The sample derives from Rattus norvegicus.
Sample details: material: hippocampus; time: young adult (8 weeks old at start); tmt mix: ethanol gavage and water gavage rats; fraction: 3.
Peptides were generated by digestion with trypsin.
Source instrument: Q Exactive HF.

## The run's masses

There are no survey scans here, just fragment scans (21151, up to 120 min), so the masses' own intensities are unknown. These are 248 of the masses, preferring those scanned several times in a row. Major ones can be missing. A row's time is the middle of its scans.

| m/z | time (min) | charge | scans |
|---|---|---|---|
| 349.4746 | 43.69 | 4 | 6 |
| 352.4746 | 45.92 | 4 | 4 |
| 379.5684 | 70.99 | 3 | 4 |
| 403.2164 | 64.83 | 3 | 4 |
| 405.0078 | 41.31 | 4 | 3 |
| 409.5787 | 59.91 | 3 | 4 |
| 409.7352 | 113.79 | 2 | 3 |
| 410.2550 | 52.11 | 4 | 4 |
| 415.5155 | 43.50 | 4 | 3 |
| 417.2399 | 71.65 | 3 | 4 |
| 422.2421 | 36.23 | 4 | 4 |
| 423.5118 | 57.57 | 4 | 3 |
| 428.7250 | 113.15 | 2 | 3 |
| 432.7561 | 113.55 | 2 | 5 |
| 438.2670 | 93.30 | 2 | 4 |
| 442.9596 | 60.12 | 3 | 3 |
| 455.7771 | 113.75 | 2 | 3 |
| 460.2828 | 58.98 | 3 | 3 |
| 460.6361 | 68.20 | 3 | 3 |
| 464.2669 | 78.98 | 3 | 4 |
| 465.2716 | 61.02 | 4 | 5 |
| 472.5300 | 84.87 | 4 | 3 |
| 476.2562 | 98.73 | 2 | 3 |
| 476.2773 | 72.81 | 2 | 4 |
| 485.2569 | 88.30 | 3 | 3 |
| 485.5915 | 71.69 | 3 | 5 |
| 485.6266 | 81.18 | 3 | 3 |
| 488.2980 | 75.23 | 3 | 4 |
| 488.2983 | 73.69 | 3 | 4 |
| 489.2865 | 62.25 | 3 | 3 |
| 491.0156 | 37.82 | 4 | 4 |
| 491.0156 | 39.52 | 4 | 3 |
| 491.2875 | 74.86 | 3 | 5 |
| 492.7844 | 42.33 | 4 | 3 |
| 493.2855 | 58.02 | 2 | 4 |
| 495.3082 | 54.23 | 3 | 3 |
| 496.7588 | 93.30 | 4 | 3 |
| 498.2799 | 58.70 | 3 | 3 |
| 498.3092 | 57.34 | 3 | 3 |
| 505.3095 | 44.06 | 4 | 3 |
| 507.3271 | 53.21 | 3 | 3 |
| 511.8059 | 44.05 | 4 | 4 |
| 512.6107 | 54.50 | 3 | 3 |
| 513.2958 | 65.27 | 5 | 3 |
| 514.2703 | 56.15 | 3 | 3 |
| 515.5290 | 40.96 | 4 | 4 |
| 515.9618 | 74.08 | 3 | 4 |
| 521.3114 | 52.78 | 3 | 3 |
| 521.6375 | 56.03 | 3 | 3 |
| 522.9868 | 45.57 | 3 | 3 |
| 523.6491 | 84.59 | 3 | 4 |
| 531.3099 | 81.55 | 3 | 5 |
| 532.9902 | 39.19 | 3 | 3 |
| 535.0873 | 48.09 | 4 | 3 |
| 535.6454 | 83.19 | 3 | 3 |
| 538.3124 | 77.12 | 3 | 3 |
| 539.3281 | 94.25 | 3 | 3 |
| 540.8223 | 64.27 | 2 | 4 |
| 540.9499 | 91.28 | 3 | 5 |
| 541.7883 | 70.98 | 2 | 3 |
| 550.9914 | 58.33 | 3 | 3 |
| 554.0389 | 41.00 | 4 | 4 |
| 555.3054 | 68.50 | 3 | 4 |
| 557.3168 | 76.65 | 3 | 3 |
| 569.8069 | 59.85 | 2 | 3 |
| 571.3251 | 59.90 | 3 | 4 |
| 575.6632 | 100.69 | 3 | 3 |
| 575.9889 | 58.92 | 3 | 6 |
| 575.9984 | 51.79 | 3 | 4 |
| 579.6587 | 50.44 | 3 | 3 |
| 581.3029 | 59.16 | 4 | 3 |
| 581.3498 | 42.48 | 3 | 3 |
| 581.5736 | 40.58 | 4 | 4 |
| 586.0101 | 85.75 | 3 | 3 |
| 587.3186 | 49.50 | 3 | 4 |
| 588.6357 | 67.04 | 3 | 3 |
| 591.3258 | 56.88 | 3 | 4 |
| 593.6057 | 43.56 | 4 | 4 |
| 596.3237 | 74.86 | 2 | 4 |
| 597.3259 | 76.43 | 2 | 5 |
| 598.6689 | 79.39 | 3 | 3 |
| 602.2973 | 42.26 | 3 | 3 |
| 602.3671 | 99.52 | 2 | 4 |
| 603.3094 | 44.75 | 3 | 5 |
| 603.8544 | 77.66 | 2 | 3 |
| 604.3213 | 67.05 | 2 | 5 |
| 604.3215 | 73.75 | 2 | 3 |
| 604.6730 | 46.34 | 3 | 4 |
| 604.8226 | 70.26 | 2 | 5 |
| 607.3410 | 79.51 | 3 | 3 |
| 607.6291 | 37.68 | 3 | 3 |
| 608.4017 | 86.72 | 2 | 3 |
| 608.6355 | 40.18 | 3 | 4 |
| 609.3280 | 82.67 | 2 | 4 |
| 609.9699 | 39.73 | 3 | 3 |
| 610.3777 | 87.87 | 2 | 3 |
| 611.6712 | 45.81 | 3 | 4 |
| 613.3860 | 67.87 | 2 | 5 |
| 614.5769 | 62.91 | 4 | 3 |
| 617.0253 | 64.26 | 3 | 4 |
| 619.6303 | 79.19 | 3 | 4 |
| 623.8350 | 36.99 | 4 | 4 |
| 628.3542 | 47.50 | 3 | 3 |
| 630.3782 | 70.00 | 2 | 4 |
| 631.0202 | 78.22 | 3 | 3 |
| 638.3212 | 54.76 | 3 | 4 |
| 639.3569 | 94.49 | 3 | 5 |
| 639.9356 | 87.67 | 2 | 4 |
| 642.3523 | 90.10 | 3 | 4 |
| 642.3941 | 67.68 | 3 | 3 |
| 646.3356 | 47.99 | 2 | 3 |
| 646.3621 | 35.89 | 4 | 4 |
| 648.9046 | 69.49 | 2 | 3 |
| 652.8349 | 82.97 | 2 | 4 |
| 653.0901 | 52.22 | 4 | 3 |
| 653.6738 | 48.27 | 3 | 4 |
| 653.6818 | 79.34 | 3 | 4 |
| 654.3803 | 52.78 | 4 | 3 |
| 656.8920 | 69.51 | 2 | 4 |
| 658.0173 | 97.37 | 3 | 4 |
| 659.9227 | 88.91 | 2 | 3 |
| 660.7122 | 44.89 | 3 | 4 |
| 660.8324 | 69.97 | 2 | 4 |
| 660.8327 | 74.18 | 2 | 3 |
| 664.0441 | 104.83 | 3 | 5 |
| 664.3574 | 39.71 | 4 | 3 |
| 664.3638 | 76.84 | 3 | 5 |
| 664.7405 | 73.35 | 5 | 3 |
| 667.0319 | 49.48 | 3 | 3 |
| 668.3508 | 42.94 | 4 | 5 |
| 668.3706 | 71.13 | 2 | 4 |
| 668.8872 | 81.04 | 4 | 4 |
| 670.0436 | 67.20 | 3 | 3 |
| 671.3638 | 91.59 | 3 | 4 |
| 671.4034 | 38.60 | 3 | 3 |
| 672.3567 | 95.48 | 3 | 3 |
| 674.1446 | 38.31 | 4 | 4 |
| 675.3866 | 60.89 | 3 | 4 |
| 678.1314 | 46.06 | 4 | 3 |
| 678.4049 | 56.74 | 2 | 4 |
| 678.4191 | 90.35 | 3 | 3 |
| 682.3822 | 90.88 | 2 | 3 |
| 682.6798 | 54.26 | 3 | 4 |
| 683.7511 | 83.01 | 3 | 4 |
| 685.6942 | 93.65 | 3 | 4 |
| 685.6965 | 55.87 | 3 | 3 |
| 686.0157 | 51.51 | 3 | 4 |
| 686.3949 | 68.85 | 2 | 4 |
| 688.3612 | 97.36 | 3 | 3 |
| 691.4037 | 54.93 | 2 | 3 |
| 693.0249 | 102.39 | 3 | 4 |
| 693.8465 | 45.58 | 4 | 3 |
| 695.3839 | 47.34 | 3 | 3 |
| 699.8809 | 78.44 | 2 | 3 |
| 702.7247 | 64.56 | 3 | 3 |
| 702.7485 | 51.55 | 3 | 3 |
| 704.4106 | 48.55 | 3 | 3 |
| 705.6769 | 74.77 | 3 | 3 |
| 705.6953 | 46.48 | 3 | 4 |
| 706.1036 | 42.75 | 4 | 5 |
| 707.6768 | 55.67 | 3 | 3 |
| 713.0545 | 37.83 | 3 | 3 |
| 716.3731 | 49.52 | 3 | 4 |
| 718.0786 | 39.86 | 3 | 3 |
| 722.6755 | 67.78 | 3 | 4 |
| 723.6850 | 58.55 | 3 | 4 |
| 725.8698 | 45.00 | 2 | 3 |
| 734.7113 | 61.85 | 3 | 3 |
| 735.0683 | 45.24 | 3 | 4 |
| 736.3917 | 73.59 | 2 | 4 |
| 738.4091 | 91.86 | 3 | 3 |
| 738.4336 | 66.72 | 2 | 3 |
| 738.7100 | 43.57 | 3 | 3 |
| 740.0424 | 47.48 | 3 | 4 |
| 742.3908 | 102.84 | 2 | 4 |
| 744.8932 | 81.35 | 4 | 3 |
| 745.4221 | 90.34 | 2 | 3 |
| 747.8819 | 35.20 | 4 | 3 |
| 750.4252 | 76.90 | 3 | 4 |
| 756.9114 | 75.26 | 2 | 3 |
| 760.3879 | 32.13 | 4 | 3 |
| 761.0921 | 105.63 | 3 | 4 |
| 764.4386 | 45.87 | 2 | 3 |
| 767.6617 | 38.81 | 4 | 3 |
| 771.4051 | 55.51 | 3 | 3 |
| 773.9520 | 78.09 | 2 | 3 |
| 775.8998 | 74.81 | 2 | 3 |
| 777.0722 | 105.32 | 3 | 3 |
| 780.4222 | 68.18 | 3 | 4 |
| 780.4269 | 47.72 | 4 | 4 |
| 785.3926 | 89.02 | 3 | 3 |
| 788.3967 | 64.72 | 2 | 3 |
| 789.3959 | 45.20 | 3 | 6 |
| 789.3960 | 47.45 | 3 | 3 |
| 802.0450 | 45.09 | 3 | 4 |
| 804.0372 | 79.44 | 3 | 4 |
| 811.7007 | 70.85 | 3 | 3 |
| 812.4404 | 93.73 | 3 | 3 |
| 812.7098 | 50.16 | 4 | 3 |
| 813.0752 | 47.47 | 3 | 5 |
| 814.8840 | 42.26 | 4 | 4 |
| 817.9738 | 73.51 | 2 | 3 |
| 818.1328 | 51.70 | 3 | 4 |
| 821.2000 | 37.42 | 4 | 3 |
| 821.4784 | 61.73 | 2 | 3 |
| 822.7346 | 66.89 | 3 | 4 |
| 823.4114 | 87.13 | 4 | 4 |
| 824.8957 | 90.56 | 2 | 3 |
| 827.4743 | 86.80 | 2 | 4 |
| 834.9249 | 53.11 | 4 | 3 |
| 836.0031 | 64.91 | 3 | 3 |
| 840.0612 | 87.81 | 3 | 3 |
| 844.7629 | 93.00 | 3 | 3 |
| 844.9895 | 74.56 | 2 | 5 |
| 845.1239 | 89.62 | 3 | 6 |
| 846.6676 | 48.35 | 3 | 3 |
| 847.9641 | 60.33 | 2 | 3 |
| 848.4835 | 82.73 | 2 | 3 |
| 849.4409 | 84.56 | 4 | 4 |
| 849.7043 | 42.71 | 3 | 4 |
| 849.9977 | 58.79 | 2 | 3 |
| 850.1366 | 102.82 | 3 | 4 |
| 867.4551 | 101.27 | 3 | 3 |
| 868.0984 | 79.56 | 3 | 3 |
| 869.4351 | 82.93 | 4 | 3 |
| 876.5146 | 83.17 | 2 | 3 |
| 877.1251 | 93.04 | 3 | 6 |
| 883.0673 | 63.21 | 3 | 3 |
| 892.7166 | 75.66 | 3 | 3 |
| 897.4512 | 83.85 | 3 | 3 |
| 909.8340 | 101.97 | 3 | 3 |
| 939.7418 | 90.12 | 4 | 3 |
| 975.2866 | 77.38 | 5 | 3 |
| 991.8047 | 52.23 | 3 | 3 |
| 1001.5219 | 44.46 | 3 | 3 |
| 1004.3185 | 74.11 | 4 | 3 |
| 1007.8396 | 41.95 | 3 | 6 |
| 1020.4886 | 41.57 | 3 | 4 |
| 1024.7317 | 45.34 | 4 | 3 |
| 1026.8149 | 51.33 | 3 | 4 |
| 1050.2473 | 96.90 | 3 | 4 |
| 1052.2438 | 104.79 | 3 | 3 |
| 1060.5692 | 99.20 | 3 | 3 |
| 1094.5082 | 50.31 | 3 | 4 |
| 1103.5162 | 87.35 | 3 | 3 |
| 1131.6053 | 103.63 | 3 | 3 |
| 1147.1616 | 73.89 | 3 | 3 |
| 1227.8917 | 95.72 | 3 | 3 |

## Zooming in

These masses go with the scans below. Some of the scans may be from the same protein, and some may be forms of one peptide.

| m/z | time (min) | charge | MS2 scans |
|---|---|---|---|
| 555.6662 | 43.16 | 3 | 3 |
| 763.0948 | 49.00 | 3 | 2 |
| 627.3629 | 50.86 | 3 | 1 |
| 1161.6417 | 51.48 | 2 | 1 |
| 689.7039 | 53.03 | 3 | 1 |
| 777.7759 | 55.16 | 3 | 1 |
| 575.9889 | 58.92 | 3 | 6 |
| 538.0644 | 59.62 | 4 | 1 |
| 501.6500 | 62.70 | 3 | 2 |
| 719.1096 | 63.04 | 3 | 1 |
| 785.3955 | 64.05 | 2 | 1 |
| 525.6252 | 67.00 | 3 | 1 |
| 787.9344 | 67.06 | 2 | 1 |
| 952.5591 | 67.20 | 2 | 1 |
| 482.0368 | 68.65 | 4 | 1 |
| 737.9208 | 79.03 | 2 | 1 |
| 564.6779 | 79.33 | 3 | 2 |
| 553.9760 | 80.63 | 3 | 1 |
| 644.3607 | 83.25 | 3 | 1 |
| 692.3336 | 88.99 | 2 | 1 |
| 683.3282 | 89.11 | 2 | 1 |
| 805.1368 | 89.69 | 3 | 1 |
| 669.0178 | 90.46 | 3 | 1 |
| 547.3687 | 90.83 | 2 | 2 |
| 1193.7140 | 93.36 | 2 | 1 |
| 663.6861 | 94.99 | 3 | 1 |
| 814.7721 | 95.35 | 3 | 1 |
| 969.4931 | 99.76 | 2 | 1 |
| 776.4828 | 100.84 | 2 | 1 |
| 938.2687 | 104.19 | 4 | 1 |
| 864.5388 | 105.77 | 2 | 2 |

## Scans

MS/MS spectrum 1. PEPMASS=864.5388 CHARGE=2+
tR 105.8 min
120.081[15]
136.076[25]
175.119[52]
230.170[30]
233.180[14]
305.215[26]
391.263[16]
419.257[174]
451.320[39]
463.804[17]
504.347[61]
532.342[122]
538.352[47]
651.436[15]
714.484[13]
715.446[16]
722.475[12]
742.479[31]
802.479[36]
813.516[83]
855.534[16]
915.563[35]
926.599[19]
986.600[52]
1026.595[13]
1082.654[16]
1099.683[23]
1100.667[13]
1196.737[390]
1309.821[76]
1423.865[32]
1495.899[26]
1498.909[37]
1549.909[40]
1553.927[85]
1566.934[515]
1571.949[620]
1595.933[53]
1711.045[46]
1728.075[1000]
Labelled peaks:
175.119	y(1)
715.446	y(6)
802.479	y(7)
915.563	y(8)
986.600	y(9)
1099.683	y(10)
1196.737	y(11)
1309.821	y(12)
419.257	b(1)
532.342	b(2)
742.479	b(4)
813.516	b(5)
926.599	b(6)
1100.667	b(8)
1082.654	b(8)-H2O
391.263	a(1)
504.347	a(2)
714.484	a(4)
855.534	precursor-H2O++
1728.075	precursor
305.215	cleaved tag
Peptide matches:
  (+304.21)-NLPLALSSLVQLR: 0.99
From: Alpha-1,3/1,6-mannosyltransferase ALG2 (Alg2, A6KJG8)

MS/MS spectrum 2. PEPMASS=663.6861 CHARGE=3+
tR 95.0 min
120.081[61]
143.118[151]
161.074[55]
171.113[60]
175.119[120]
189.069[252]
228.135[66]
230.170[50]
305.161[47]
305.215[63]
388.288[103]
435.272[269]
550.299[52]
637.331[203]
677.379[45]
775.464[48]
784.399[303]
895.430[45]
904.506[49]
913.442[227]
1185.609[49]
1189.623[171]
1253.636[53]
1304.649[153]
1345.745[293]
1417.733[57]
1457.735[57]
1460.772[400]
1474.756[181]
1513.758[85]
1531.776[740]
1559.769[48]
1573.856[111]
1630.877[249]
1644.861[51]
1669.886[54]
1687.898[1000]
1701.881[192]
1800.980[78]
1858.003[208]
Labelled peaks:
175.119	y(1)
435.272	y(3)
550.299	y(4)
637.331	y(5)
784.399	y(6)
913.442	y(7)
1345.745	y(8)
1460.772	y(9)
1573.856	y(10)
1630.877	y(11)
1687.898	y(12)
1800.980	y(13)
1858.003	y(14)
189.069	b(2)
305.161	y(2)-NH3
895.430	y(7)-H2O
1669.886	y(12)-H2O
161.074	a(2)
143.118	int(GI-CO)
171.113	int(GI)
228.135	int(GIG)
677.379	int(DK(+304.21)E)
120.081	F immonium
305.215	cleaved tag
Peptide matches:
  MGIGGLDK(+304.21)EFSDIFR: 0.99
From: Vesicle-fusing ATPase (Nsf, Q9QUL6)

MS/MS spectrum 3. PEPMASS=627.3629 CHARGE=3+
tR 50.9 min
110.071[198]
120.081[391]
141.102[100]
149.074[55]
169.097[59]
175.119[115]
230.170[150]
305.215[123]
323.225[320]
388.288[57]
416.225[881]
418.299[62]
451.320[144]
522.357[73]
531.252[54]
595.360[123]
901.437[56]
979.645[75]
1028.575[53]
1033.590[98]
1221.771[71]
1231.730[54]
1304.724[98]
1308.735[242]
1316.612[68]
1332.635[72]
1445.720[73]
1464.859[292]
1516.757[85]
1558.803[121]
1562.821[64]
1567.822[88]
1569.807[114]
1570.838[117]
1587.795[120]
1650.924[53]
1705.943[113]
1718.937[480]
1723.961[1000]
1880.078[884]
Labelled peaks:
175.119	y(1)
416.225	y(4)
531.252	y(5)
901.437	y(8)
418.299	b(1)
979.645	b(3)
1221.771	b(5)
1464.859	b(7)
1880.078	precursor
305.215	cleaved tag
Peptide matches:
  (+304.21)-LK(+304.21)EIEQN(+0.98)GPSR: 0.99
From: Transmembrane and coiled-coil domain family 2 (Tmcc2, D3ZE26)

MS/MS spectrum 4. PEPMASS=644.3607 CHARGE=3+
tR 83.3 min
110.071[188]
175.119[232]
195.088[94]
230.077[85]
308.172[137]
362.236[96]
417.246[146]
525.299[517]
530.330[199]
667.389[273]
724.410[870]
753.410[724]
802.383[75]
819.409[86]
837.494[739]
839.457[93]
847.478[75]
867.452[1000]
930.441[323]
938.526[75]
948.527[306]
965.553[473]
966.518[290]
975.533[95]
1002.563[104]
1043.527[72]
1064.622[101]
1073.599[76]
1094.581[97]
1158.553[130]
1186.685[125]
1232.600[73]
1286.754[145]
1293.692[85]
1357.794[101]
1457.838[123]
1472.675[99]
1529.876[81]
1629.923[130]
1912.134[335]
Labelled peaks:
175.119	y(1)
417.246	y(3)
530.330	y(4)
667.389	y(5)
724.410	y(6)
837.494	y(7)
965.553	y(8)
1064.622	y(9)
1293.692	y(11)
362.236	b(1)
525.299	b(2)
753.410	b(4)
867.452	b(5)
966.518	b(6)
1094.581	b(7)
839.457	a(5)
938.526	a(6)
195.088	int(GH)
230.077	int(DN)
308.172	int(LGH)
110.071	H immonium
Peptide matches:
  (+304.21)-GYLDNVQLGHILER: 0.99
From: ATP-binding cassette sub-family D member 3 (Abcd3, P16970)

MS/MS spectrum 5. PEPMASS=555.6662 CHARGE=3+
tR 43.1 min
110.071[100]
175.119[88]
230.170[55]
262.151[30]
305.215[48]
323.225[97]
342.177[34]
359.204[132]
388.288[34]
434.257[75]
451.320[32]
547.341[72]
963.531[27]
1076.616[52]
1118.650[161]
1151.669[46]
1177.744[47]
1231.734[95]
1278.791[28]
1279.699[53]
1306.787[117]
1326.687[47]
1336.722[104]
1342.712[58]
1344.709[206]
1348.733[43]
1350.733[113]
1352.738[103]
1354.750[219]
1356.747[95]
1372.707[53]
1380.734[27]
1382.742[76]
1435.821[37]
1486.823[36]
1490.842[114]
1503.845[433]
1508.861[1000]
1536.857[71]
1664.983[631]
Labelled peaks:
175.119	y(1)
262.151	y(2)
359.204	y(3)
1118.650	y(7)
1231.734	y(8)
434.257	b(1)
547.341	b(2)
1177.744	b(5)
1306.787	b(6)
342.177	y(3)-NH3
1278.791	a(6)
1664.983	precursor
305.215	cleaved tag
Peptide matches:
  (+304.21)-ELPTK(+304.21)EPSR: 0.99
From: Ataxin 2-like (Atxn2l, A0A0G2JYE0)

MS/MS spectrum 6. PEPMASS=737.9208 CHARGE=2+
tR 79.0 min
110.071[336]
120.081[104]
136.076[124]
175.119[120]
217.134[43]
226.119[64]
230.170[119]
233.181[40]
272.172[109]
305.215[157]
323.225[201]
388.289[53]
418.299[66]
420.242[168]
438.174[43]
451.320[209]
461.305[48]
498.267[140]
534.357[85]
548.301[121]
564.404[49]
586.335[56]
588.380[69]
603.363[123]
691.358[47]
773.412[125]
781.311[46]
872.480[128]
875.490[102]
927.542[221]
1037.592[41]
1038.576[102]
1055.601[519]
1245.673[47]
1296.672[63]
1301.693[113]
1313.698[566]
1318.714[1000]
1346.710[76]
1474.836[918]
Labelled peaks:
175.119	y(1)
603.363	y(5)
927.542	y(8)
1055.601	y(9)
420.242	b(1)
548.301	b(2)
773.412	b(4)
872.480	b(5)
586.335	y(5)-NH3
1038.576	y(9)-NH3
1474.836	precursor
120.081	F immonium
305.215	cleaved tag
Peptide matches:
  (+304.21)-DQPQVPAIFR: 0.99
From: Arylamine N-acetyltransferase 2 (Nat2, P50298) (or a close relative)

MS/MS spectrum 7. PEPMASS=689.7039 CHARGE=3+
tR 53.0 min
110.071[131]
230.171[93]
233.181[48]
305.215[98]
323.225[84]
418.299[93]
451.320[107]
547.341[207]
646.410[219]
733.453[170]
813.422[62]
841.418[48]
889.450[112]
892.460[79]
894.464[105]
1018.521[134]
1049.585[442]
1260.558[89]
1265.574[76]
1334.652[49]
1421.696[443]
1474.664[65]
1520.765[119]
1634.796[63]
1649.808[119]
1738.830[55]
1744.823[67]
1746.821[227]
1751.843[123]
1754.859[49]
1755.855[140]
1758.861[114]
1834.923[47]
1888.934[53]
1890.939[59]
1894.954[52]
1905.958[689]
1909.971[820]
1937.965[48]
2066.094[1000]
Labelled peaks:
451.320	y(1)
733.453	y(4)
1049.585	y(6)
1421.696	y(9)
1520.765	y(10)
1649.808	y(11)
418.299	b(1)
547.341	b(2)
646.410	b(3)
1018.521	b(6)
1334.652	b(8)
305.215	cleaved tag
Peptide matches:
  (+304.21)-LEVPC(+57.02)DC(+57.02)RPGQK(+304.21): 0.99
From: Heparan-sulfate 6-O-sulfotransferase (Hs6st1, D4A6E6)

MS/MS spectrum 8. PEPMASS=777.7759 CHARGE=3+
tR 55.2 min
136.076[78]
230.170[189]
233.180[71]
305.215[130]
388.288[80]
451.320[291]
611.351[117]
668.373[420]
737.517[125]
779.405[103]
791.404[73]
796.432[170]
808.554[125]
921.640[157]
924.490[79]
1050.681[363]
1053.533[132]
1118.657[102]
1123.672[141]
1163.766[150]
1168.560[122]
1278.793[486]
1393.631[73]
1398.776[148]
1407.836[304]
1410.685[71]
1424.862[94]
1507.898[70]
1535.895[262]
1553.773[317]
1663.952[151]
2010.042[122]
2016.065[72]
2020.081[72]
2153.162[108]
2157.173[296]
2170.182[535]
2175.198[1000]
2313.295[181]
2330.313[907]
Labelled peaks:
451.320	y(1)
611.351	y(2)
668.373	y(3)
796.432	y(4)
924.490	y(5)
1053.533	y(6)
1168.560	y(7)
1410.685	y(9)
737.517	b(1)
808.554	b(2)
921.640	b(3)
1050.681	b(4)
1163.766	b(5)
1278.793	b(6)
1407.836	b(7)
1535.895	b(8)
1663.952	b(9)
779.405	y(4)-NH3
1507.898	a(8)
305.215	cleaved tag
Peptide matches:
  (+304.21)-K(+304.21)AIEIDEQQGC(+57.02)K(+304.21): 0.99
From: FGFR1 oncogene partner 2 homolog (Fgfr1op2, Q6TA25)

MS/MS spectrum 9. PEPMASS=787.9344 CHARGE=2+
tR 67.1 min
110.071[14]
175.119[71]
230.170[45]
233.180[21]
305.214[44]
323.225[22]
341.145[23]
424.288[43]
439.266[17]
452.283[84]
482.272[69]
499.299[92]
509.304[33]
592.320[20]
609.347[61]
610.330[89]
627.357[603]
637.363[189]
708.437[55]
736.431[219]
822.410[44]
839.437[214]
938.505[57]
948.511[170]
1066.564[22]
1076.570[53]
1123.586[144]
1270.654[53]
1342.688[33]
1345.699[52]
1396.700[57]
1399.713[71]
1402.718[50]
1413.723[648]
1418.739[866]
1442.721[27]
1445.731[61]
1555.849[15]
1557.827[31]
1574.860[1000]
Labelled peaks:
175.119	y(1)
499.299	y(5)
627.357	y(6)
839.437	y(8)
938.505	y(9)
1066.564	y(10)
1123.586	y(11)
452.283	b(1)
509.304	b(2)
637.363	b(3)
736.431	b(4)
948.511	b(6)
1076.570	b(7)
482.272	y(5)-NH3
610.330	y(6)-NH3
822.410	y(8)-NH3
424.288	a(1)
708.437	a(4)
1574.860	precursor
341.145	int(PDQ)
305.214	cleaved tag
Peptide matches:
  (+304.21)-FGQVPDQPGGLR: 0.99
From: Prolactin regulatory element-binding protein (rCG_62389, A6HAA2)

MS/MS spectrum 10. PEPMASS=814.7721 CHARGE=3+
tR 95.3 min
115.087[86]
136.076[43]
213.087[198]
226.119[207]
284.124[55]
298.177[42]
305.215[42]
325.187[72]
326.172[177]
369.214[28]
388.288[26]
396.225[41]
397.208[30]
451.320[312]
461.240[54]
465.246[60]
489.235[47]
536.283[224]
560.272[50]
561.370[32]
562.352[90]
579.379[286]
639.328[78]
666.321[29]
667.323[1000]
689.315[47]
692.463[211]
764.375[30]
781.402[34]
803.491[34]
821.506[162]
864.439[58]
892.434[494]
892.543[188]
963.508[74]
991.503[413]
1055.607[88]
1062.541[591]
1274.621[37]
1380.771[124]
Labelled peaks:
451.320	y(1)
579.379	y(2)
692.463	y(3)
821.506	y(4)
892.543	y(5)
1055.607	y(6)
1380.771	y(9)
465.246	b(1)
536.283	b(2)
667.323	b(3)
764.375	b(4)
892.434	b(5)
991.503	b(6)
1062.541	b(7)
1274.621	b(9)
561.370	y(2)-H2O
562.352	y(2)-NH3
803.491	y(4)-H2O
639.328	a(3)
864.439	a(5)
963.508	a(6)
213.087	int(PD)
226.119	int(PQ)
284.124	int(APD)
325.187	int(PQV)
326.172	int(PDL)
396.225	int(PQVA)
397.208	int(APDL)
489.235	int(PDLY)
560.272	int(PDLYA)
689.315	int(PDLYAE)
136.076	Y immonium
305.215	cleaved tag
Peptide matches:
  (+304.21)-C(+57.02)AMPQVAPDLYAELQK(+304.21): 0.99
From: Damage-control phosphatase ARMT1 (Armt1, Q6AYT5)

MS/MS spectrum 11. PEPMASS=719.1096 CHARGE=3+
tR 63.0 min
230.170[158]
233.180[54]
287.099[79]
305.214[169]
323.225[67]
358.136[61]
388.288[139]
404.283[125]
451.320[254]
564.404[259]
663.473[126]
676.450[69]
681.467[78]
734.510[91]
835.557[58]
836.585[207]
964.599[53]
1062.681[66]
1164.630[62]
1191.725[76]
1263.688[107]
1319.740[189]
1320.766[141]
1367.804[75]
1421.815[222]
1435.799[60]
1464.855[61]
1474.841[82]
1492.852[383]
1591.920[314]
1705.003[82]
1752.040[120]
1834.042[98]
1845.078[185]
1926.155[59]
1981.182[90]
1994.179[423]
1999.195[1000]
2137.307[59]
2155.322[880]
Labelled peaks:
451.320	y(1)
564.404	y(2)
663.473	y(3)
734.510	y(4)
835.557	y(5)
964.599	y(6)
1319.740	y(9)
1752.040	y(10)
404.283	b(1)
836.585	b(2)
1062.681	b(4)
1191.725	b(5)
1320.766	b(6)
1421.815	b(7)
1492.852	b(8)
1591.920	b(9)
1705.003	b(10)
1474.841	b(8)-H2O
1464.855	a(8)
2155.322	precursor
305.214	cleaved tag
Peptide matches:
  (+304.21)-VK(+304.21)PEEETAVLK(+304.21): 0.99
From: Anaphase-promoting complex subunit 1 (Anapc1, A6HQ36)

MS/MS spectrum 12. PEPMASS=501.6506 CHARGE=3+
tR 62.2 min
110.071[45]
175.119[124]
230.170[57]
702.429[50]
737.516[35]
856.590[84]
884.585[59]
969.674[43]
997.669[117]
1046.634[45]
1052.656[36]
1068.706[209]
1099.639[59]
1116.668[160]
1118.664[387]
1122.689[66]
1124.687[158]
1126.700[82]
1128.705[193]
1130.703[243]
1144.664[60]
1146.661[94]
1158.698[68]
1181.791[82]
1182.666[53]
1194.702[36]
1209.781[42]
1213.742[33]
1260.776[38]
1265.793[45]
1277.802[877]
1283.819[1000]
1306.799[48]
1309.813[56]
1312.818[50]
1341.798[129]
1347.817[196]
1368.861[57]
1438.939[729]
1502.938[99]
Labelled peaks:
175.119	y(1)
737.516	b(1)
884.585	b(2)
997.669	b(3)
1068.706	b(4)
1181.791	b(5)
702.429	y(6)-CH4SO
856.590	a(2)
969.674	a(3)
1502.938	precursor
Peptide matches:
  (+304.21)-K(+304.21)FLALM(+15.99)R: 0.90
From: Vesicle-fusing ATPase (Nsf, Q9QUL6)

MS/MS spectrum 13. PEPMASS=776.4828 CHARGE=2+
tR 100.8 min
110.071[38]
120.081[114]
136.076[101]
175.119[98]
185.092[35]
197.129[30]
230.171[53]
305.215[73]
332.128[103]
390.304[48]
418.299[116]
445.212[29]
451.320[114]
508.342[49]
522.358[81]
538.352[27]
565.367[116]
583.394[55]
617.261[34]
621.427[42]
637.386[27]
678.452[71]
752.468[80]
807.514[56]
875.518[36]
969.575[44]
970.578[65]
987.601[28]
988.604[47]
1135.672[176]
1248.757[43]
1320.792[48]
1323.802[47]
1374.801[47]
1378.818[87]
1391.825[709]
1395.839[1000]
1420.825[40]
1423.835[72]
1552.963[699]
Labelled peaks:
175.119	y(1)
583.394	y(5)
987.601	y(8)
418.299	b(1)
565.367	b(2)
678.452	b(3)
969.575	b(5)
970.578	y(8)-NH3
390.304	a(1)
120.081	F immonium
136.076	Y immonium
305.215	cleaved tag
Peptide matches:
  (+304.21)-LFIQYPVLVR: 0.99
From: GATOR1 complex protein DEPDC5 (Depdc5, A0A8I5YBC5)

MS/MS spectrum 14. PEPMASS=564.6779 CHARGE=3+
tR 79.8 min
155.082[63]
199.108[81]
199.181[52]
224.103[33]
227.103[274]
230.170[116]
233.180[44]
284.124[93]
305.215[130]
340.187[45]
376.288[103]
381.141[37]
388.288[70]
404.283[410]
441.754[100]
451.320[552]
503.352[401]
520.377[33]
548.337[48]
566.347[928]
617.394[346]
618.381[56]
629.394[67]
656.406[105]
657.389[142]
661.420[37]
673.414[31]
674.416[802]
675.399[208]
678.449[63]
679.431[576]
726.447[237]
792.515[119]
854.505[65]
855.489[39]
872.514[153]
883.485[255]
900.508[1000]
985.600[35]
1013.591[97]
Labelled peaks:
451.320	y(1)
566.347	y(2)
679.431	y(3)
792.515	y(4)
404.283	b(1)
503.352	b(2)
617.394	b(3)
674.416	b(4)
900.508	b(6)
1013.591	b(7)
548.337	y(2)-H2O
661.420	y(3)-H2O
656.406	b(4)-H2O
657.389	b(4)-NH3
883.485	b(6)-NH3
376.288	a(1)
872.514	a(6)
985.600	a(7)
155.082	int(GP)
199.108	int(PE-CO)
227.103	int(PE)
284.124	int(GPE)
340.187	int(PEI)
305.215	cleaved tag
Peptide matches:
  (+304.21)-VVNGPEILN(+0.98)K(+304.21): 0.99
From: Vesicle-fusing ATPase (Nsf, Q9QUL6)

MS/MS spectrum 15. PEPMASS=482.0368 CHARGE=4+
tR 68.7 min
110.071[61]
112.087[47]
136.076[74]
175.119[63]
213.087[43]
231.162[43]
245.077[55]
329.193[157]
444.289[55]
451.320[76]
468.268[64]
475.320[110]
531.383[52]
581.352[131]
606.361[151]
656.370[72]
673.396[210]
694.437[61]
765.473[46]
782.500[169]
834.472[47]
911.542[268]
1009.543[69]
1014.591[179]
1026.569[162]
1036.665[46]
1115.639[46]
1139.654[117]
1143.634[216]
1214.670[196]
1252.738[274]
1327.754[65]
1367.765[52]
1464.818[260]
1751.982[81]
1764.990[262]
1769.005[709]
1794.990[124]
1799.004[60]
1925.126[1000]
Labelled peaks:
175.119	y(1)
329.193	y(3)
782.500	y(7)
911.542	y(8)
1026.569	y(9)
1139.654	y(10)
1252.738	y(11)
1367.765	y(12)
1464.818	y(13)
231.162	b(1)++
673.396	b(3)
1014.591	b(6)
1143.634	b(7)
1214.670	b(8)
1327.754	b(9)
468.268	y(4)-NH3
581.352	y(5)-NH3
694.437	y(6)-NH3
765.473	y(7)-NH3
1009.543	y(9)-NH3
656.370	b(3)-NH3
1115.639	a(7)
1925.126	precursor
213.087	int(PD)
245.077	int(DE)
112.087	R-NH3 immonium
Peptide matches:
  (+304.21)-RPDLIDEALLRPGR: 0.99
From: Vesicle-fusing ATPase (Nsf, Q9QUL6)

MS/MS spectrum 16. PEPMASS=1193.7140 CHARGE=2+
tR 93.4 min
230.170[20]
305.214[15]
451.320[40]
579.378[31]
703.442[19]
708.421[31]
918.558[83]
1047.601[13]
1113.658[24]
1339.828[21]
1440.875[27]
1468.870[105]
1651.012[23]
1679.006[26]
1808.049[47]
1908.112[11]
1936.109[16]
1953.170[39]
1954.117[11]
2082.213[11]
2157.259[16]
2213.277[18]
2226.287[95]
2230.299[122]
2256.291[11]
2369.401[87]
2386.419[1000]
Labelled peaks:
451.320	y(1)
579.378	y(2)
708.421	y(3)
918.558	y(5)
1047.601	y(6)
1953.170	y(14)
703.442	b(3)
1113.658	b(7)
1339.828	b(9)
1468.870	b(10)
1679.006	b(12)
1808.049	b(13)
1936.109	b(14)
1440.875	a(10)
1651.012	a(12)
1908.112	a(14)
2386.419	precursor
305.214	cleaved tag
Peptide matches:
  (+304.21)-EIRPALELLEPIEQK(+304.21): 0.99
From: Rab GDP dissociation inhibitor beta (Gdi2, P50399)

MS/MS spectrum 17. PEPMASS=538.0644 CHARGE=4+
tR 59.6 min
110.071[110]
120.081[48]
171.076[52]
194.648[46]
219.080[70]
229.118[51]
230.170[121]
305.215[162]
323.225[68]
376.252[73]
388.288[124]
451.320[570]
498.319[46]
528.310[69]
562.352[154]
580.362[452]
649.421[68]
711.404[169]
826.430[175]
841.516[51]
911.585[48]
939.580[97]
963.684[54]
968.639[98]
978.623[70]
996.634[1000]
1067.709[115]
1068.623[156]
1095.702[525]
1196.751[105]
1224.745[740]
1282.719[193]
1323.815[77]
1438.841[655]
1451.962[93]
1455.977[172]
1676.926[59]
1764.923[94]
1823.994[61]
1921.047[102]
Labelled peaks:
451.320	y(1)
580.362	y(2)
711.404	y(3)
826.430	y(4)
376.252	b(1)
996.634	b(4)
1095.702	b(5)
1224.745	b(6)
1323.815	b(7)
1438.841	b(8)
562.352	y(2)-H2O
978.623	b(4)-H2O
968.639	a(4)
1067.709	a(5)
1196.751	a(6)
229.118	int(VE)
305.215	cleaved tag
Peptide matches:
  (+304.21)-ASTK(+304.21)VEVDMEK(+304.21): 0.99
From: Vesicle-fusing ATPase (Nsf, Q9QUL6)

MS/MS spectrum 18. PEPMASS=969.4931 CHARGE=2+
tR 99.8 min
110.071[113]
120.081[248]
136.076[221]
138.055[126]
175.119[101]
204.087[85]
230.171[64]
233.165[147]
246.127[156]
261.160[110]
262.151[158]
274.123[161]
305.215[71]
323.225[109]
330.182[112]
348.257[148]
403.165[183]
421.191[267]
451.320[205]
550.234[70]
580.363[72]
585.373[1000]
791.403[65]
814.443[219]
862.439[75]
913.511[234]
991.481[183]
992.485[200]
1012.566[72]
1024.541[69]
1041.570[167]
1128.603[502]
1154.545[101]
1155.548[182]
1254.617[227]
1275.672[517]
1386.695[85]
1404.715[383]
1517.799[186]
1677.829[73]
Labelled peaks:
175.119	y(1)
262.151	y(2)
585.373	y(5)
814.443	y(7)
913.511	y(8)
1041.570	y(9)
1128.603	y(10)
1275.672	y(11)
1404.715	y(12)
1517.799	y(13)
1677.829	y(14)
261.160	b(2)
421.191	b(3)
1024.541	y(9)-NH3
1386.695	y(12)-H2O
233.165	a(2)
246.127	int(LC(+57.02)-CO)
274.123	int(LC(+57.02))
403.165	int(C(+57.02)LE)
550.234	int(C(+57.02)LEF)
120.081	F immonium
Peptide matches:
  FLC(+57.02)LEFSQVNDPLISR: 0.99
From: 2-methoxy-6-polyprenyl-1,4-benzoquinol methylase, mitochondrial (Coq5, Q4G064)

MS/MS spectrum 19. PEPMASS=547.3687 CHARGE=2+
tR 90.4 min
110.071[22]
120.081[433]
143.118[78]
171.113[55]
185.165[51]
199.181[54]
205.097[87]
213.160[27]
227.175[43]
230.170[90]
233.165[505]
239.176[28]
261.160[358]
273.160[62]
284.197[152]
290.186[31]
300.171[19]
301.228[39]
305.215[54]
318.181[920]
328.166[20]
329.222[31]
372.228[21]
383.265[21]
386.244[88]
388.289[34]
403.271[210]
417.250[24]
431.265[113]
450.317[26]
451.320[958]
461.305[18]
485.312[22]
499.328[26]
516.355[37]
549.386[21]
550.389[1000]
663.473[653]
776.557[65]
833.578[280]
Labelled peaks:
451.320	y(1)
550.389	y(2)
663.473	y(3)
776.557	y(4)
833.578	y(5)
261.160	b(2)
318.181	b(3)
431.265	b(4)
300.171	b(3)-H2O
233.165	a(2)
290.186	a(3)
403.271	a(4)
143.118	int(GL-CO)
171.113	int(GL)
185.165	int(LV-CO)
199.181	int(LL-CO)
205.097	int(FG)
213.160	int(LV)
227.175	int(LL)
284.197	int(GLL)
383.265	int(GLLV)
120.081	F immonium
305.215	cleaved tag
Peptide matches:
  LFGLLVK(+304.21): 0.98
From: Vesicle-fusing ATPase (Nsf, Q9QUL6) (or a close relative)

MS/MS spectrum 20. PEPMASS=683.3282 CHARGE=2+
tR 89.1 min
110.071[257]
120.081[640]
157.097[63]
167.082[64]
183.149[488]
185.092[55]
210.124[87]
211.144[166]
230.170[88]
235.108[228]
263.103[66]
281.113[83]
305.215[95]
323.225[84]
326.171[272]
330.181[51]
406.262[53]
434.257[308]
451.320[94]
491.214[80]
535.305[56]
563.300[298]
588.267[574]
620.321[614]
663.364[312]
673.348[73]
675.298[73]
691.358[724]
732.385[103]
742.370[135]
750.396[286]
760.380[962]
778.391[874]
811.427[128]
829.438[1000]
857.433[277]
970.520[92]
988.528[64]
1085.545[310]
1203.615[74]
Labelled peaks:
281.113	y(2)
491.214	y(4)
588.267	y(5)
675.298	y(6)
434.257	b(1)
563.300	b(2)
620.321	b(3)
691.358	b(4)
778.391	b(5)
988.528	b(7)
1085.545	b(8)
263.103	y(2)-H2O
673.348	b(4)-H2O
760.380	b(5)-H2O
857.433	b(6)-H2O
970.520	b(7)-H2O
406.262	a(1)
535.305	a(2)
663.364	a(4)
750.396	a(5)
157.097	int(SP-CO)
167.082	int(SP-H2O)
183.149	int(PL-CO)
185.092	int(SP)
211.144	int(PL)
120.081	F immonium
305.215	cleaved tag
Peptide matches:
  (+304.21)-EEGASPLD(-18.01)FD: 0.85
From: Vesicle-fusing ATPase (Nsf, Q9QUL6)

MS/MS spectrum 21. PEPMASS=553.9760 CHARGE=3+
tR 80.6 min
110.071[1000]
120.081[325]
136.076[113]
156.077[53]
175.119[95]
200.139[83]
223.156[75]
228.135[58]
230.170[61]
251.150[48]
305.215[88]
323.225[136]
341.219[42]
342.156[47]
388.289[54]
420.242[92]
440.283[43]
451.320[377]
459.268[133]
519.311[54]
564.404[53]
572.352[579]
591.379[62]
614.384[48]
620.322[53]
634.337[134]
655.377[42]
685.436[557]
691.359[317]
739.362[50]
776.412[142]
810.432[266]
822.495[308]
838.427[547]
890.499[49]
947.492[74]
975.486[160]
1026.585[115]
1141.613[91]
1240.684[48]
Labelled peaks:
175.119	y(1)
459.268	y(4)
572.352	y(5)
685.436	y(6)
822.495	y(7)
1026.585	y(9)
1141.613	y(10)
1240.684	y(11)
420.242	b(1)
519.311	b(2)
634.337	b(3)
691.359	b(4)
838.427	b(5)
975.486	b(6)
810.432	a(5)
947.492	a(6)
200.139	int(IN-CO)
223.156	int(HI-CO)
228.135	int(IN)
251.150	int(HI)
341.219	int(IIN)
342.156	int(GFH)
110.071	H immonium
120.081	F immonium
305.215	cleaved tag
Peptide matches:
  (+304.21)-DVDGFHIINIGR: 0.99
From: Bifunctional methylenetetrahydrofolate dehydrogenase/cyclohydrolase 2, mitochondrial (Mthfd2l, D3ZUA0)

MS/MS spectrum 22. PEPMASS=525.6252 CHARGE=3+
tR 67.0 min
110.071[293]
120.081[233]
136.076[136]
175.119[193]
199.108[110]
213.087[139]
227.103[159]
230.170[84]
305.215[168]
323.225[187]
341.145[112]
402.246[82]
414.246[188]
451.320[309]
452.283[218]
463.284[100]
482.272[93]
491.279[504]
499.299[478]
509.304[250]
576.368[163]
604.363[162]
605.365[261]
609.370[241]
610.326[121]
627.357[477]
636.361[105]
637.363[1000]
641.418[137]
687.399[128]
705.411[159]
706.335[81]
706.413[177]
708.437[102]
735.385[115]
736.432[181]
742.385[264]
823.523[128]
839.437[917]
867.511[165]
Same neutral mass as scan 9, in a different charge state and at about the same time. Recurring here: scan 9's b(1), b(2), b(3), b(4), y(1), y(5), y(6) and y(8).
Labelled peaks:
175.119	y(1)
402.246	y(4)
499.299	y(5)
627.357	y(6)
742.385	y(7)
839.437	y(8)
452.283	b(1)
509.304	b(2)
637.363	b(3)
736.432	b(4)
482.272	y(5)-NH3
610.326	y(6)-NH3
609.370	a(3)
708.437	a(4)
213.087	int(PD)
341.145	int(PDQ)
120.081	F immonium
305.215	cleaved tag
Peptide matches:
  (+304.21)-FGQVPDQPGGLR: 0.99
From: Prolactin regulatory element-binding protein (rCG_62389, A6HAA2)

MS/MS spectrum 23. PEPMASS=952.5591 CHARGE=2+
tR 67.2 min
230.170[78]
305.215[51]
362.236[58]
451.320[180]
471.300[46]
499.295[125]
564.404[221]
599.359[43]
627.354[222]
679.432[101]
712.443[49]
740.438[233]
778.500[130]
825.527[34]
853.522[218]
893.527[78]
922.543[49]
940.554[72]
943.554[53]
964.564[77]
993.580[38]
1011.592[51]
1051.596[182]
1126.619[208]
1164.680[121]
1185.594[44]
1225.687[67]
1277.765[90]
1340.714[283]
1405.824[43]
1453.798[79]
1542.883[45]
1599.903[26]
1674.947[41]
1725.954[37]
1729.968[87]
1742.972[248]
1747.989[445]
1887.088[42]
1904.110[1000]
Labelled peaks:
451.320	y(1)
564.404	y(2)
679.432	y(3)
778.500	y(4)
893.527	y(5)
964.564	y(6)
1051.596	y(7)
1164.680	y(8)
1277.765	y(9)
1405.824	y(10)
1542.883	y(11)
362.236	b(1)
499.295	b(2)
627.354	b(3)
740.438	b(4)
853.522	b(5)
940.554	b(6)
1011.592	b(7)
1126.619	b(8)
1225.687	b(9)
1340.714	b(10)
1453.798	b(11)
922.543	b(6)-H2O
993.580	b(7)-H2O
471.300	a(2)
599.359	a(3)
712.443	a(4)
825.527	a(5)
943.554	precursor-H2O++
1904.110	precursor
305.215	cleaved tag
Peptide matches:
  (+304.21)-GHQLLSADVDIK(+304.21): 0.99
From: Vesicle-fusing ATPase (Nsf, Q9QUL6)

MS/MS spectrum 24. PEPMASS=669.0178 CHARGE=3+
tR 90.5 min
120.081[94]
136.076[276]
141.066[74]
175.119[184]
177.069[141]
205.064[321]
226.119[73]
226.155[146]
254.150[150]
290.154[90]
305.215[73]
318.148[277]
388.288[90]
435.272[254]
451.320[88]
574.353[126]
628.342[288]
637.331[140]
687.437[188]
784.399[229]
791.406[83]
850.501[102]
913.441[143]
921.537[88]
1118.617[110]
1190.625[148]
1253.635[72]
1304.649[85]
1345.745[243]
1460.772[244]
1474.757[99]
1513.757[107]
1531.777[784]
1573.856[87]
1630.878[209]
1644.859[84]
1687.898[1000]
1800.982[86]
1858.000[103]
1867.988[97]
Compared with scan 2, this peptide measures about 16.00 Da heavier. The peaks in common include scan 2's y(7), y(8), y(9), y(10), y(11), y(12), y(13) and y(14). Moved by the same mass: scan 2's b(2) to 205.064.
Labelled peaks:
175.119	y(1)
435.272	y(3)
637.331	y(5)
784.399	y(6)
913.441	y(7)
1345.745	y(8)
1460.772	y(9)
1573.856	y(10)
1630.878	y(11)
1687.898	y(12)
1800.982	y(13)
1858.000	y(14)
205.064	b(2)
318.148	b(3)
141.066	b(2)-CH4SO
254.150	b(3)-CH4SO
177.069	a(2)
290.154	a(3)
120.081	F immonium
305.215	cleaved tag
Peptide matches:
  M(+15.99)GIGGLDK(+304.21)EFSDIFR: 0.99
From: Vesicle-fusing ATPase (Nsf, Q9QUL6)

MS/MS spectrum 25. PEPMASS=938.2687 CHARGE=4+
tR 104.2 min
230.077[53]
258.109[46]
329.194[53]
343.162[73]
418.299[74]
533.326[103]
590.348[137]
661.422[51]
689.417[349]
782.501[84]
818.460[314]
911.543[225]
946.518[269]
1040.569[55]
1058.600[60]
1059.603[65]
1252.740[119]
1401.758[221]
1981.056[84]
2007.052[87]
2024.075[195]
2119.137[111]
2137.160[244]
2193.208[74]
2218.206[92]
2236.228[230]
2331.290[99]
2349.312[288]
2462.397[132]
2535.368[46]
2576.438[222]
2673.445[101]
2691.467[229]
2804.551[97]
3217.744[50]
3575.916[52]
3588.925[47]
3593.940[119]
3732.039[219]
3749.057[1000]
Compared with scan 15, this peptide measures about 1824.93 Da heavier. Shared peaks include scan 15's y(3), y(7), y(8) and y(11).
Labelled peaks:
329.194	y(3)
782.501	y(7)
911.543	y(8)
1252.740	y(11)
2024.075	y(18)
2137.160	y(19)
2236.228	y(20)
2349.312	y(21)
2462.397	y(22)
2576.438	y(23)
2691.467	y(24)
2804.551	y(25)
3217.744	y(29)
418.299	b(1)
533.326	b(2)
590.348	b(3)
689.417	b(4)
818.460	b(5)
946.518	b(6)
1059.603	b(7)
1401.758	b(10)
2007.052	y(18)-NH3
2119.137	y(19)-H2O
2218.206	y(20)-H2O
2331.290	y(21)-H2O
2673.445	y(24)-H2O
661.422	a(4)
230.077	int(N(+0.98)N)
258.109	int(EQ)
343.162	int(LN(+0.98)N)
Peptide matches:
  (+304.21)-IDGVEQLN(+0.98)NILVIGMTNRPDLIDEALLRPGR: 0.60
  (+304.21)-IDGVEQLNN(+0.98)ILVIGMTNRPDLIDEALLRPGR: 0.40
From: Vesicle-fusing ATPase (Nsf, Q9QUL6)

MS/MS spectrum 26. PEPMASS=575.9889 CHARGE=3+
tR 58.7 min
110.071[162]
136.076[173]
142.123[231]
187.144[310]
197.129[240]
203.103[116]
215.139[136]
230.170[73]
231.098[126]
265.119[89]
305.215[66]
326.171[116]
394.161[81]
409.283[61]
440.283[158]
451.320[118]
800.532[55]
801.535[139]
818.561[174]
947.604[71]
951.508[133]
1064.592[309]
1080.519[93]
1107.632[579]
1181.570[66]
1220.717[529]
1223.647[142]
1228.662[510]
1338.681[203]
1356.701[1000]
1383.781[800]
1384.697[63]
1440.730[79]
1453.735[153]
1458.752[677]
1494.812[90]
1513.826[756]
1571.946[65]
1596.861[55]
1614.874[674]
Labelled peaks: nothing assigned
Peptide matches: none found

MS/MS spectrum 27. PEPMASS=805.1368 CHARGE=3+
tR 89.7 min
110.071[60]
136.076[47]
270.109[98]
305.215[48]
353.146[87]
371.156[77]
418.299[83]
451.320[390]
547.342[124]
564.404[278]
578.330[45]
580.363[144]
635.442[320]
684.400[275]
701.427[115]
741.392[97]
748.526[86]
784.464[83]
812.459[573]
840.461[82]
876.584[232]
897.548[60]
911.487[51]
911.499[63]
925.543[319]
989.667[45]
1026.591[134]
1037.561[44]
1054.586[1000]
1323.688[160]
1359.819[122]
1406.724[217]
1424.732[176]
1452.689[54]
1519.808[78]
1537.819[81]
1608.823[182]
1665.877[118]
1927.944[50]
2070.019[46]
Labelled peaks:
451.320	y(1)
564.404	y(2)
635.442	y(3)
748.526	y(4)
876.584	y(6)
989.667	y(7)
1359.819	y(11)
418.299	b(1)
547.342	b(2)
684.400	b(3)
812.459	b(4)
925.543	b(5)
1054.586	b(6)
1323.688	b(9)
1424.732	b(10)
1537.819	b(11)
1665.877	b(13)
1037.561	b(6)-NH3
1406.724	b(10)-H2O
1519.808	b(11)-H2O
784.464	a(4)
897.548	a(5)
1026.591	a(6)
270.109	int(PGD)
371.156	int(PGDT)
110.071	H immonium
305.215	cleaved tag
Peptide matches:
  (+304.21)-LEHQLEPGDTLAGLALK(+304.21): 0.99
From: LysM and putative peptidoglycan-binding domain-containing protein 1 (Lysmd1, Q5HZA4)

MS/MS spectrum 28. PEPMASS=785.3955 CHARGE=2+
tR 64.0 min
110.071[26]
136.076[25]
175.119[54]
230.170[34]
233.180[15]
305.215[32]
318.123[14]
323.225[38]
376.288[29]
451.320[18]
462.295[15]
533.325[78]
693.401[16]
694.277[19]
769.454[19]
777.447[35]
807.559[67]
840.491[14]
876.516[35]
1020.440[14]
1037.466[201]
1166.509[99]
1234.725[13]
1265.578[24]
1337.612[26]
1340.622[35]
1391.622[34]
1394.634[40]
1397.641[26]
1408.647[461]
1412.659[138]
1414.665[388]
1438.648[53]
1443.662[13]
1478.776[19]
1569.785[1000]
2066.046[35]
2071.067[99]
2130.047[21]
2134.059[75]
Labelled peaks:
175.119	y(1)
694.277	y(5)
1037.466	y(8)
1166.509	y(9)
533.325	b(2)
777.447	b(4)
876.516	b(5)
318.123	y(2)-NH3
1020.440	y(8)-NH3
376.288	a(1)
1569.785	precursor
305.215	cleaved tag
Peptide matches:
  (+304.21)-VEPFVC(+57.02)AQC(+57.02)R: 0.99
From: GATA zinc finger domain containing 2B (Gatad2b, A0A0G2JZR6)

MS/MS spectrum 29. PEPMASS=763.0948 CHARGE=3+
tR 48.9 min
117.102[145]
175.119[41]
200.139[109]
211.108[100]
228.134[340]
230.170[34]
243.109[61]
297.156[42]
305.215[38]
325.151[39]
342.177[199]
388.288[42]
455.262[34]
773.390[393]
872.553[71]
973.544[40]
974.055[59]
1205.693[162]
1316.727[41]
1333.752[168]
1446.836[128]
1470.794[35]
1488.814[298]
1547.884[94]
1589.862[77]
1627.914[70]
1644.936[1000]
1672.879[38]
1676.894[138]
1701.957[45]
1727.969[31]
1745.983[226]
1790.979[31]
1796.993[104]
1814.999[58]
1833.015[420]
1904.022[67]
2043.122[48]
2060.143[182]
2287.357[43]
Labelled peaks:
175.119	y(1)
773.390	y(7)
1205.693	y(8)
1333.752	y(9)
1446.836	y(10)
1547.884	y(11)
1644.936	y(12)
1745.983	y(13)
1833.015	y(14)
973.544	y(15)++
2060.143	y(16)
228.134	b(2)
342.177	b(3)
455.262	b(4)
1316.727	y(9)-NH3
1627.914	y(12)-NH3
1727.969	y(13)-H2O
1814.999	y(14)-H2O
2043.122	y(16)-NH3
211.108	b(2)-NH3
325.151	b(3)-NH3
200.139	a(2)
243.109	int(QN)
872.553	int(PTLQK(+304.21))
305.215	cleaved tag
Peptide matches:
  VQNLSTPTLQK(+304.21)PNQTSAR: 0.99
From: Aquaporin-4 (Aqp4, A0A0G2K336)

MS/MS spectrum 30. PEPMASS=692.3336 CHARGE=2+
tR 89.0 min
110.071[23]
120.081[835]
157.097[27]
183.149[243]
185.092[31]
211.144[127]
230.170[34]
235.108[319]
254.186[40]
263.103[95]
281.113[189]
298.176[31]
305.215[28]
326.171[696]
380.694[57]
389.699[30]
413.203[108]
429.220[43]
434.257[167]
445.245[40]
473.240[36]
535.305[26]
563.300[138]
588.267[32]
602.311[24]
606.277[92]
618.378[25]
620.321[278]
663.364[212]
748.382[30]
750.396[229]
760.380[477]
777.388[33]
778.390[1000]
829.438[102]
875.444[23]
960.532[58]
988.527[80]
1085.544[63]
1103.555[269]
Against scan 20, this peptide measures about 18.01 Da heavier. Shared peaks include scan 20's b(1), b(2), b(3), b(5), b(7) and y(2). Shifted by that mass: scan 20's b(8) to 1103.555, y(5) to 606.277.
Labelled peaks:
281.113	y(2)
606.277	y(5)
434.257	b(1)
563.300	b(2)
620.321	b(3)
778.390	b(5)
875.444	b(6)
988.527	b(7)
1103.555	b(8)
263.103	y(2)-H2O
588.267	y(5)-H2O
602.311	b(3)-H2O
760.380	b(5)-H2O
1085.544	b(8)-H2O
535.305	a(2)
750.396	a(5)
960.532	a(7)
157.097	int(SP-CO)
183.149	int(PL-CO)
185.092	int(SP)
211.144	int(PL)
298.176	int(SPL)
326.171	int(PLD)
413.203	int(SPLD)
473.240	int(PLDF)
120.081	F immonium
305.215	cleaved tag
Peptide matches:
  (+304.21)-EEGASPLDFD: 0.99
From: Vesicle-fusing ATPase (Nsf, Q9QUL6)

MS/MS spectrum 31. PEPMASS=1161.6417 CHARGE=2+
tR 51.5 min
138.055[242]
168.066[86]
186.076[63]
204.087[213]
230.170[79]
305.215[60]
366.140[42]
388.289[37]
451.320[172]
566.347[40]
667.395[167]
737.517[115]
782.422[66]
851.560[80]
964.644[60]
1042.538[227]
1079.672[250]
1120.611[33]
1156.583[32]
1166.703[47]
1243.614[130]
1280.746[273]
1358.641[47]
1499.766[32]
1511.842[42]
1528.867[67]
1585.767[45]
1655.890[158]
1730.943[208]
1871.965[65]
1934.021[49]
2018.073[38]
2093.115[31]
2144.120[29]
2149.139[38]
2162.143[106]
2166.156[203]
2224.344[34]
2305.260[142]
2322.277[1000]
Labelled peaks:
451.320	y(1)
566.347	y(2)
667.395	y(3)
782.422	y(4)
1042.538	y(6)
1156.583	y(7)
1243.614	y(8)
1358.641	y(9)
1585.767	y(11)
737.517	b(1)
851.560	b(2)
964.644	b(3)
1079.672	b(4)
1166.703	b(5)
1280.746	b(6)
1655.890	b(9)
1871.965	b(11)
2322.277	precursor
305.215	cleaved tag
Peptide matches:
  (+304.21)-K(+304.21)NIDSNPYDTDK(+304.21): 0.99
From: Vesicle-fusing ATPase (Nsf, Q9QUL6)

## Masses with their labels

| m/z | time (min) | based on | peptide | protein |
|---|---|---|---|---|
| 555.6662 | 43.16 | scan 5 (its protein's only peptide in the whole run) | (+304.21)-ELPTK(+304.21)EPSR | Atxn2l (rests on one peptide) |
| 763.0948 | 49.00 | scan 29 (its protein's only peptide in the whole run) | VQNLSTPTLQK(+304.21)PNQTSAR | Aqp4 (rests on one peptide) |
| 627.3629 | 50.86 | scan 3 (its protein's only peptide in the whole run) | (+304.21)-LK(+304.21)EIEQN(+0.98)GPSR | Tmcc2 (rests on one peptide) |
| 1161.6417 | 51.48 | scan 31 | (+304.21)-K(+304.21)NIDSNPYDTDK(+304.21) | Nsf |
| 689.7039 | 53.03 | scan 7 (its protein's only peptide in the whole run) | (+304.21)-LEVPC(+57.02)DC(+57.02)RPGQK(+304.21) | Hs6st1 (rests on one peptide) |
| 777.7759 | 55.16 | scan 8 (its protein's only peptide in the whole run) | (+304.21)-K(+304.21)AIEIDEQQGC(+57.02)K(+304.21) | Fgfr1op2 (rests on one peptide) |
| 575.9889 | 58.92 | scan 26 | unknown | - |
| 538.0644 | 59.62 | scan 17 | (+304.21)-ASTK(+304.21)VEVDMEK(+304.21) | Nsf |
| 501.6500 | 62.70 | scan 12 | (+304.21)-K(+304.21)FLALM(+15.99)R | Nsf |
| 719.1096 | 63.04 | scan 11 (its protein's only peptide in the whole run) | (+304.21)-VK(+304.21)PEEETAVLK(+304.21) | Anapc1 (rests on one peptide) |
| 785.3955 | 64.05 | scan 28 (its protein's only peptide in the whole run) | (+304.21)-VEPFVC(+57.02)AQC(+57.02)R | Gatad2b (rests on one peptide) |
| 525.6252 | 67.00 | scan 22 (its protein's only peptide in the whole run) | (+304.21)-FGQVPDQPGGLR | Prolactin regulatory element-binding protein (A6HAA2) (rests on one peptide) |
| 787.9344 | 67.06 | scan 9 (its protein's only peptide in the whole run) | (+304.21)-FGQVPDQPGGLR | Prolactin regulatory element-binding protein (A6HAA2) (rests on one peptide) |
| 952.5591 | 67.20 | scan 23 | (+304.21)-GHQLLSADVDIK(+304.21) | Nsf |
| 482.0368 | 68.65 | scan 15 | (+304.21)-RPDLIDEALLRPGR | Nsf |
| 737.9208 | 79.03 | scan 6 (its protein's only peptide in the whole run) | (+304.21)-DQPQVPAIFR | Nat2 (or a close relative) (rests on one peptide) |
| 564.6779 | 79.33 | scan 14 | (+304.21)-VVNGPEILN(+0.98)K(+304.21) | Nsf |
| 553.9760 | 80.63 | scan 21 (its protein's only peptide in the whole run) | (+304.21)-DVDGFHIINIGR | Mthfd2l (rests on one peptide) |
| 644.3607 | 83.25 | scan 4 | (+304.21)-GYLDNVQLGHILER | Abcd3 |
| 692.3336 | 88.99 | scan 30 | (+304.21)-EEGASPLDFD | Nsf |
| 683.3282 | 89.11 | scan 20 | (+304.21)-EEGASPLD(-18.01)FD | Nsf |
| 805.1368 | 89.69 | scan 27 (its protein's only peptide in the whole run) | (+304.21)-LEHQLEPGDTLAGLALK(+304.21) | Lysmd1 (rests on one peptide) |
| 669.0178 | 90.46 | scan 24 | M(+15.99)GIGGLDK(+304.21)EFSDIFR | Nsf |
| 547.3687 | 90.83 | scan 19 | LFGLLVK(+304.21) | Nsf (or a close relative) |
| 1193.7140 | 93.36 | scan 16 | (+304.21)-EIRPALELLEPIEQK(+304.21) | Gdi2 |
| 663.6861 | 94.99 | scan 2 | MGIGGLDK(+304.21)EFSDIFR | Nsf |
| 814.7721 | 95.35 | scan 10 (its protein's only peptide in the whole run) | (+304.21)-C(+57.02)AMPQVAPDLYAELQK(+304.21) | Armt1 (rests on one peptide) |
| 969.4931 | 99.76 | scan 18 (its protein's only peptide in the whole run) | FLC(+57.02)LEFSQVNDPLISR | Coq5 (rests on one peptide) |
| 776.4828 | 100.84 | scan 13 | (+304.21)-LFIQYPVLVR | Depdc5 |
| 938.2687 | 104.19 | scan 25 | (+304.21)-IDGVEQLN(+0.98)NILVIGMTNRPDLIDEALLRPGR (site uncertain) | Nsf |
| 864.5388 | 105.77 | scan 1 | (+304.21)-NLPLALSSLVQLR | Alg2 |

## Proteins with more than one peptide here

- Scans 2, 12, 14, 15, 17, 19, 20, 23, 24, 25, 30 and 31: 10 peptides of Vesicle-fusing ATPase (Nsf, Q9QUL6). These scans cover residues 105-116, 144-150, 218-232, 284-293, 358-388, 416-427, 459-469 and 728-744 of its 744 residues. 1 of the peptides could also come from a close relative.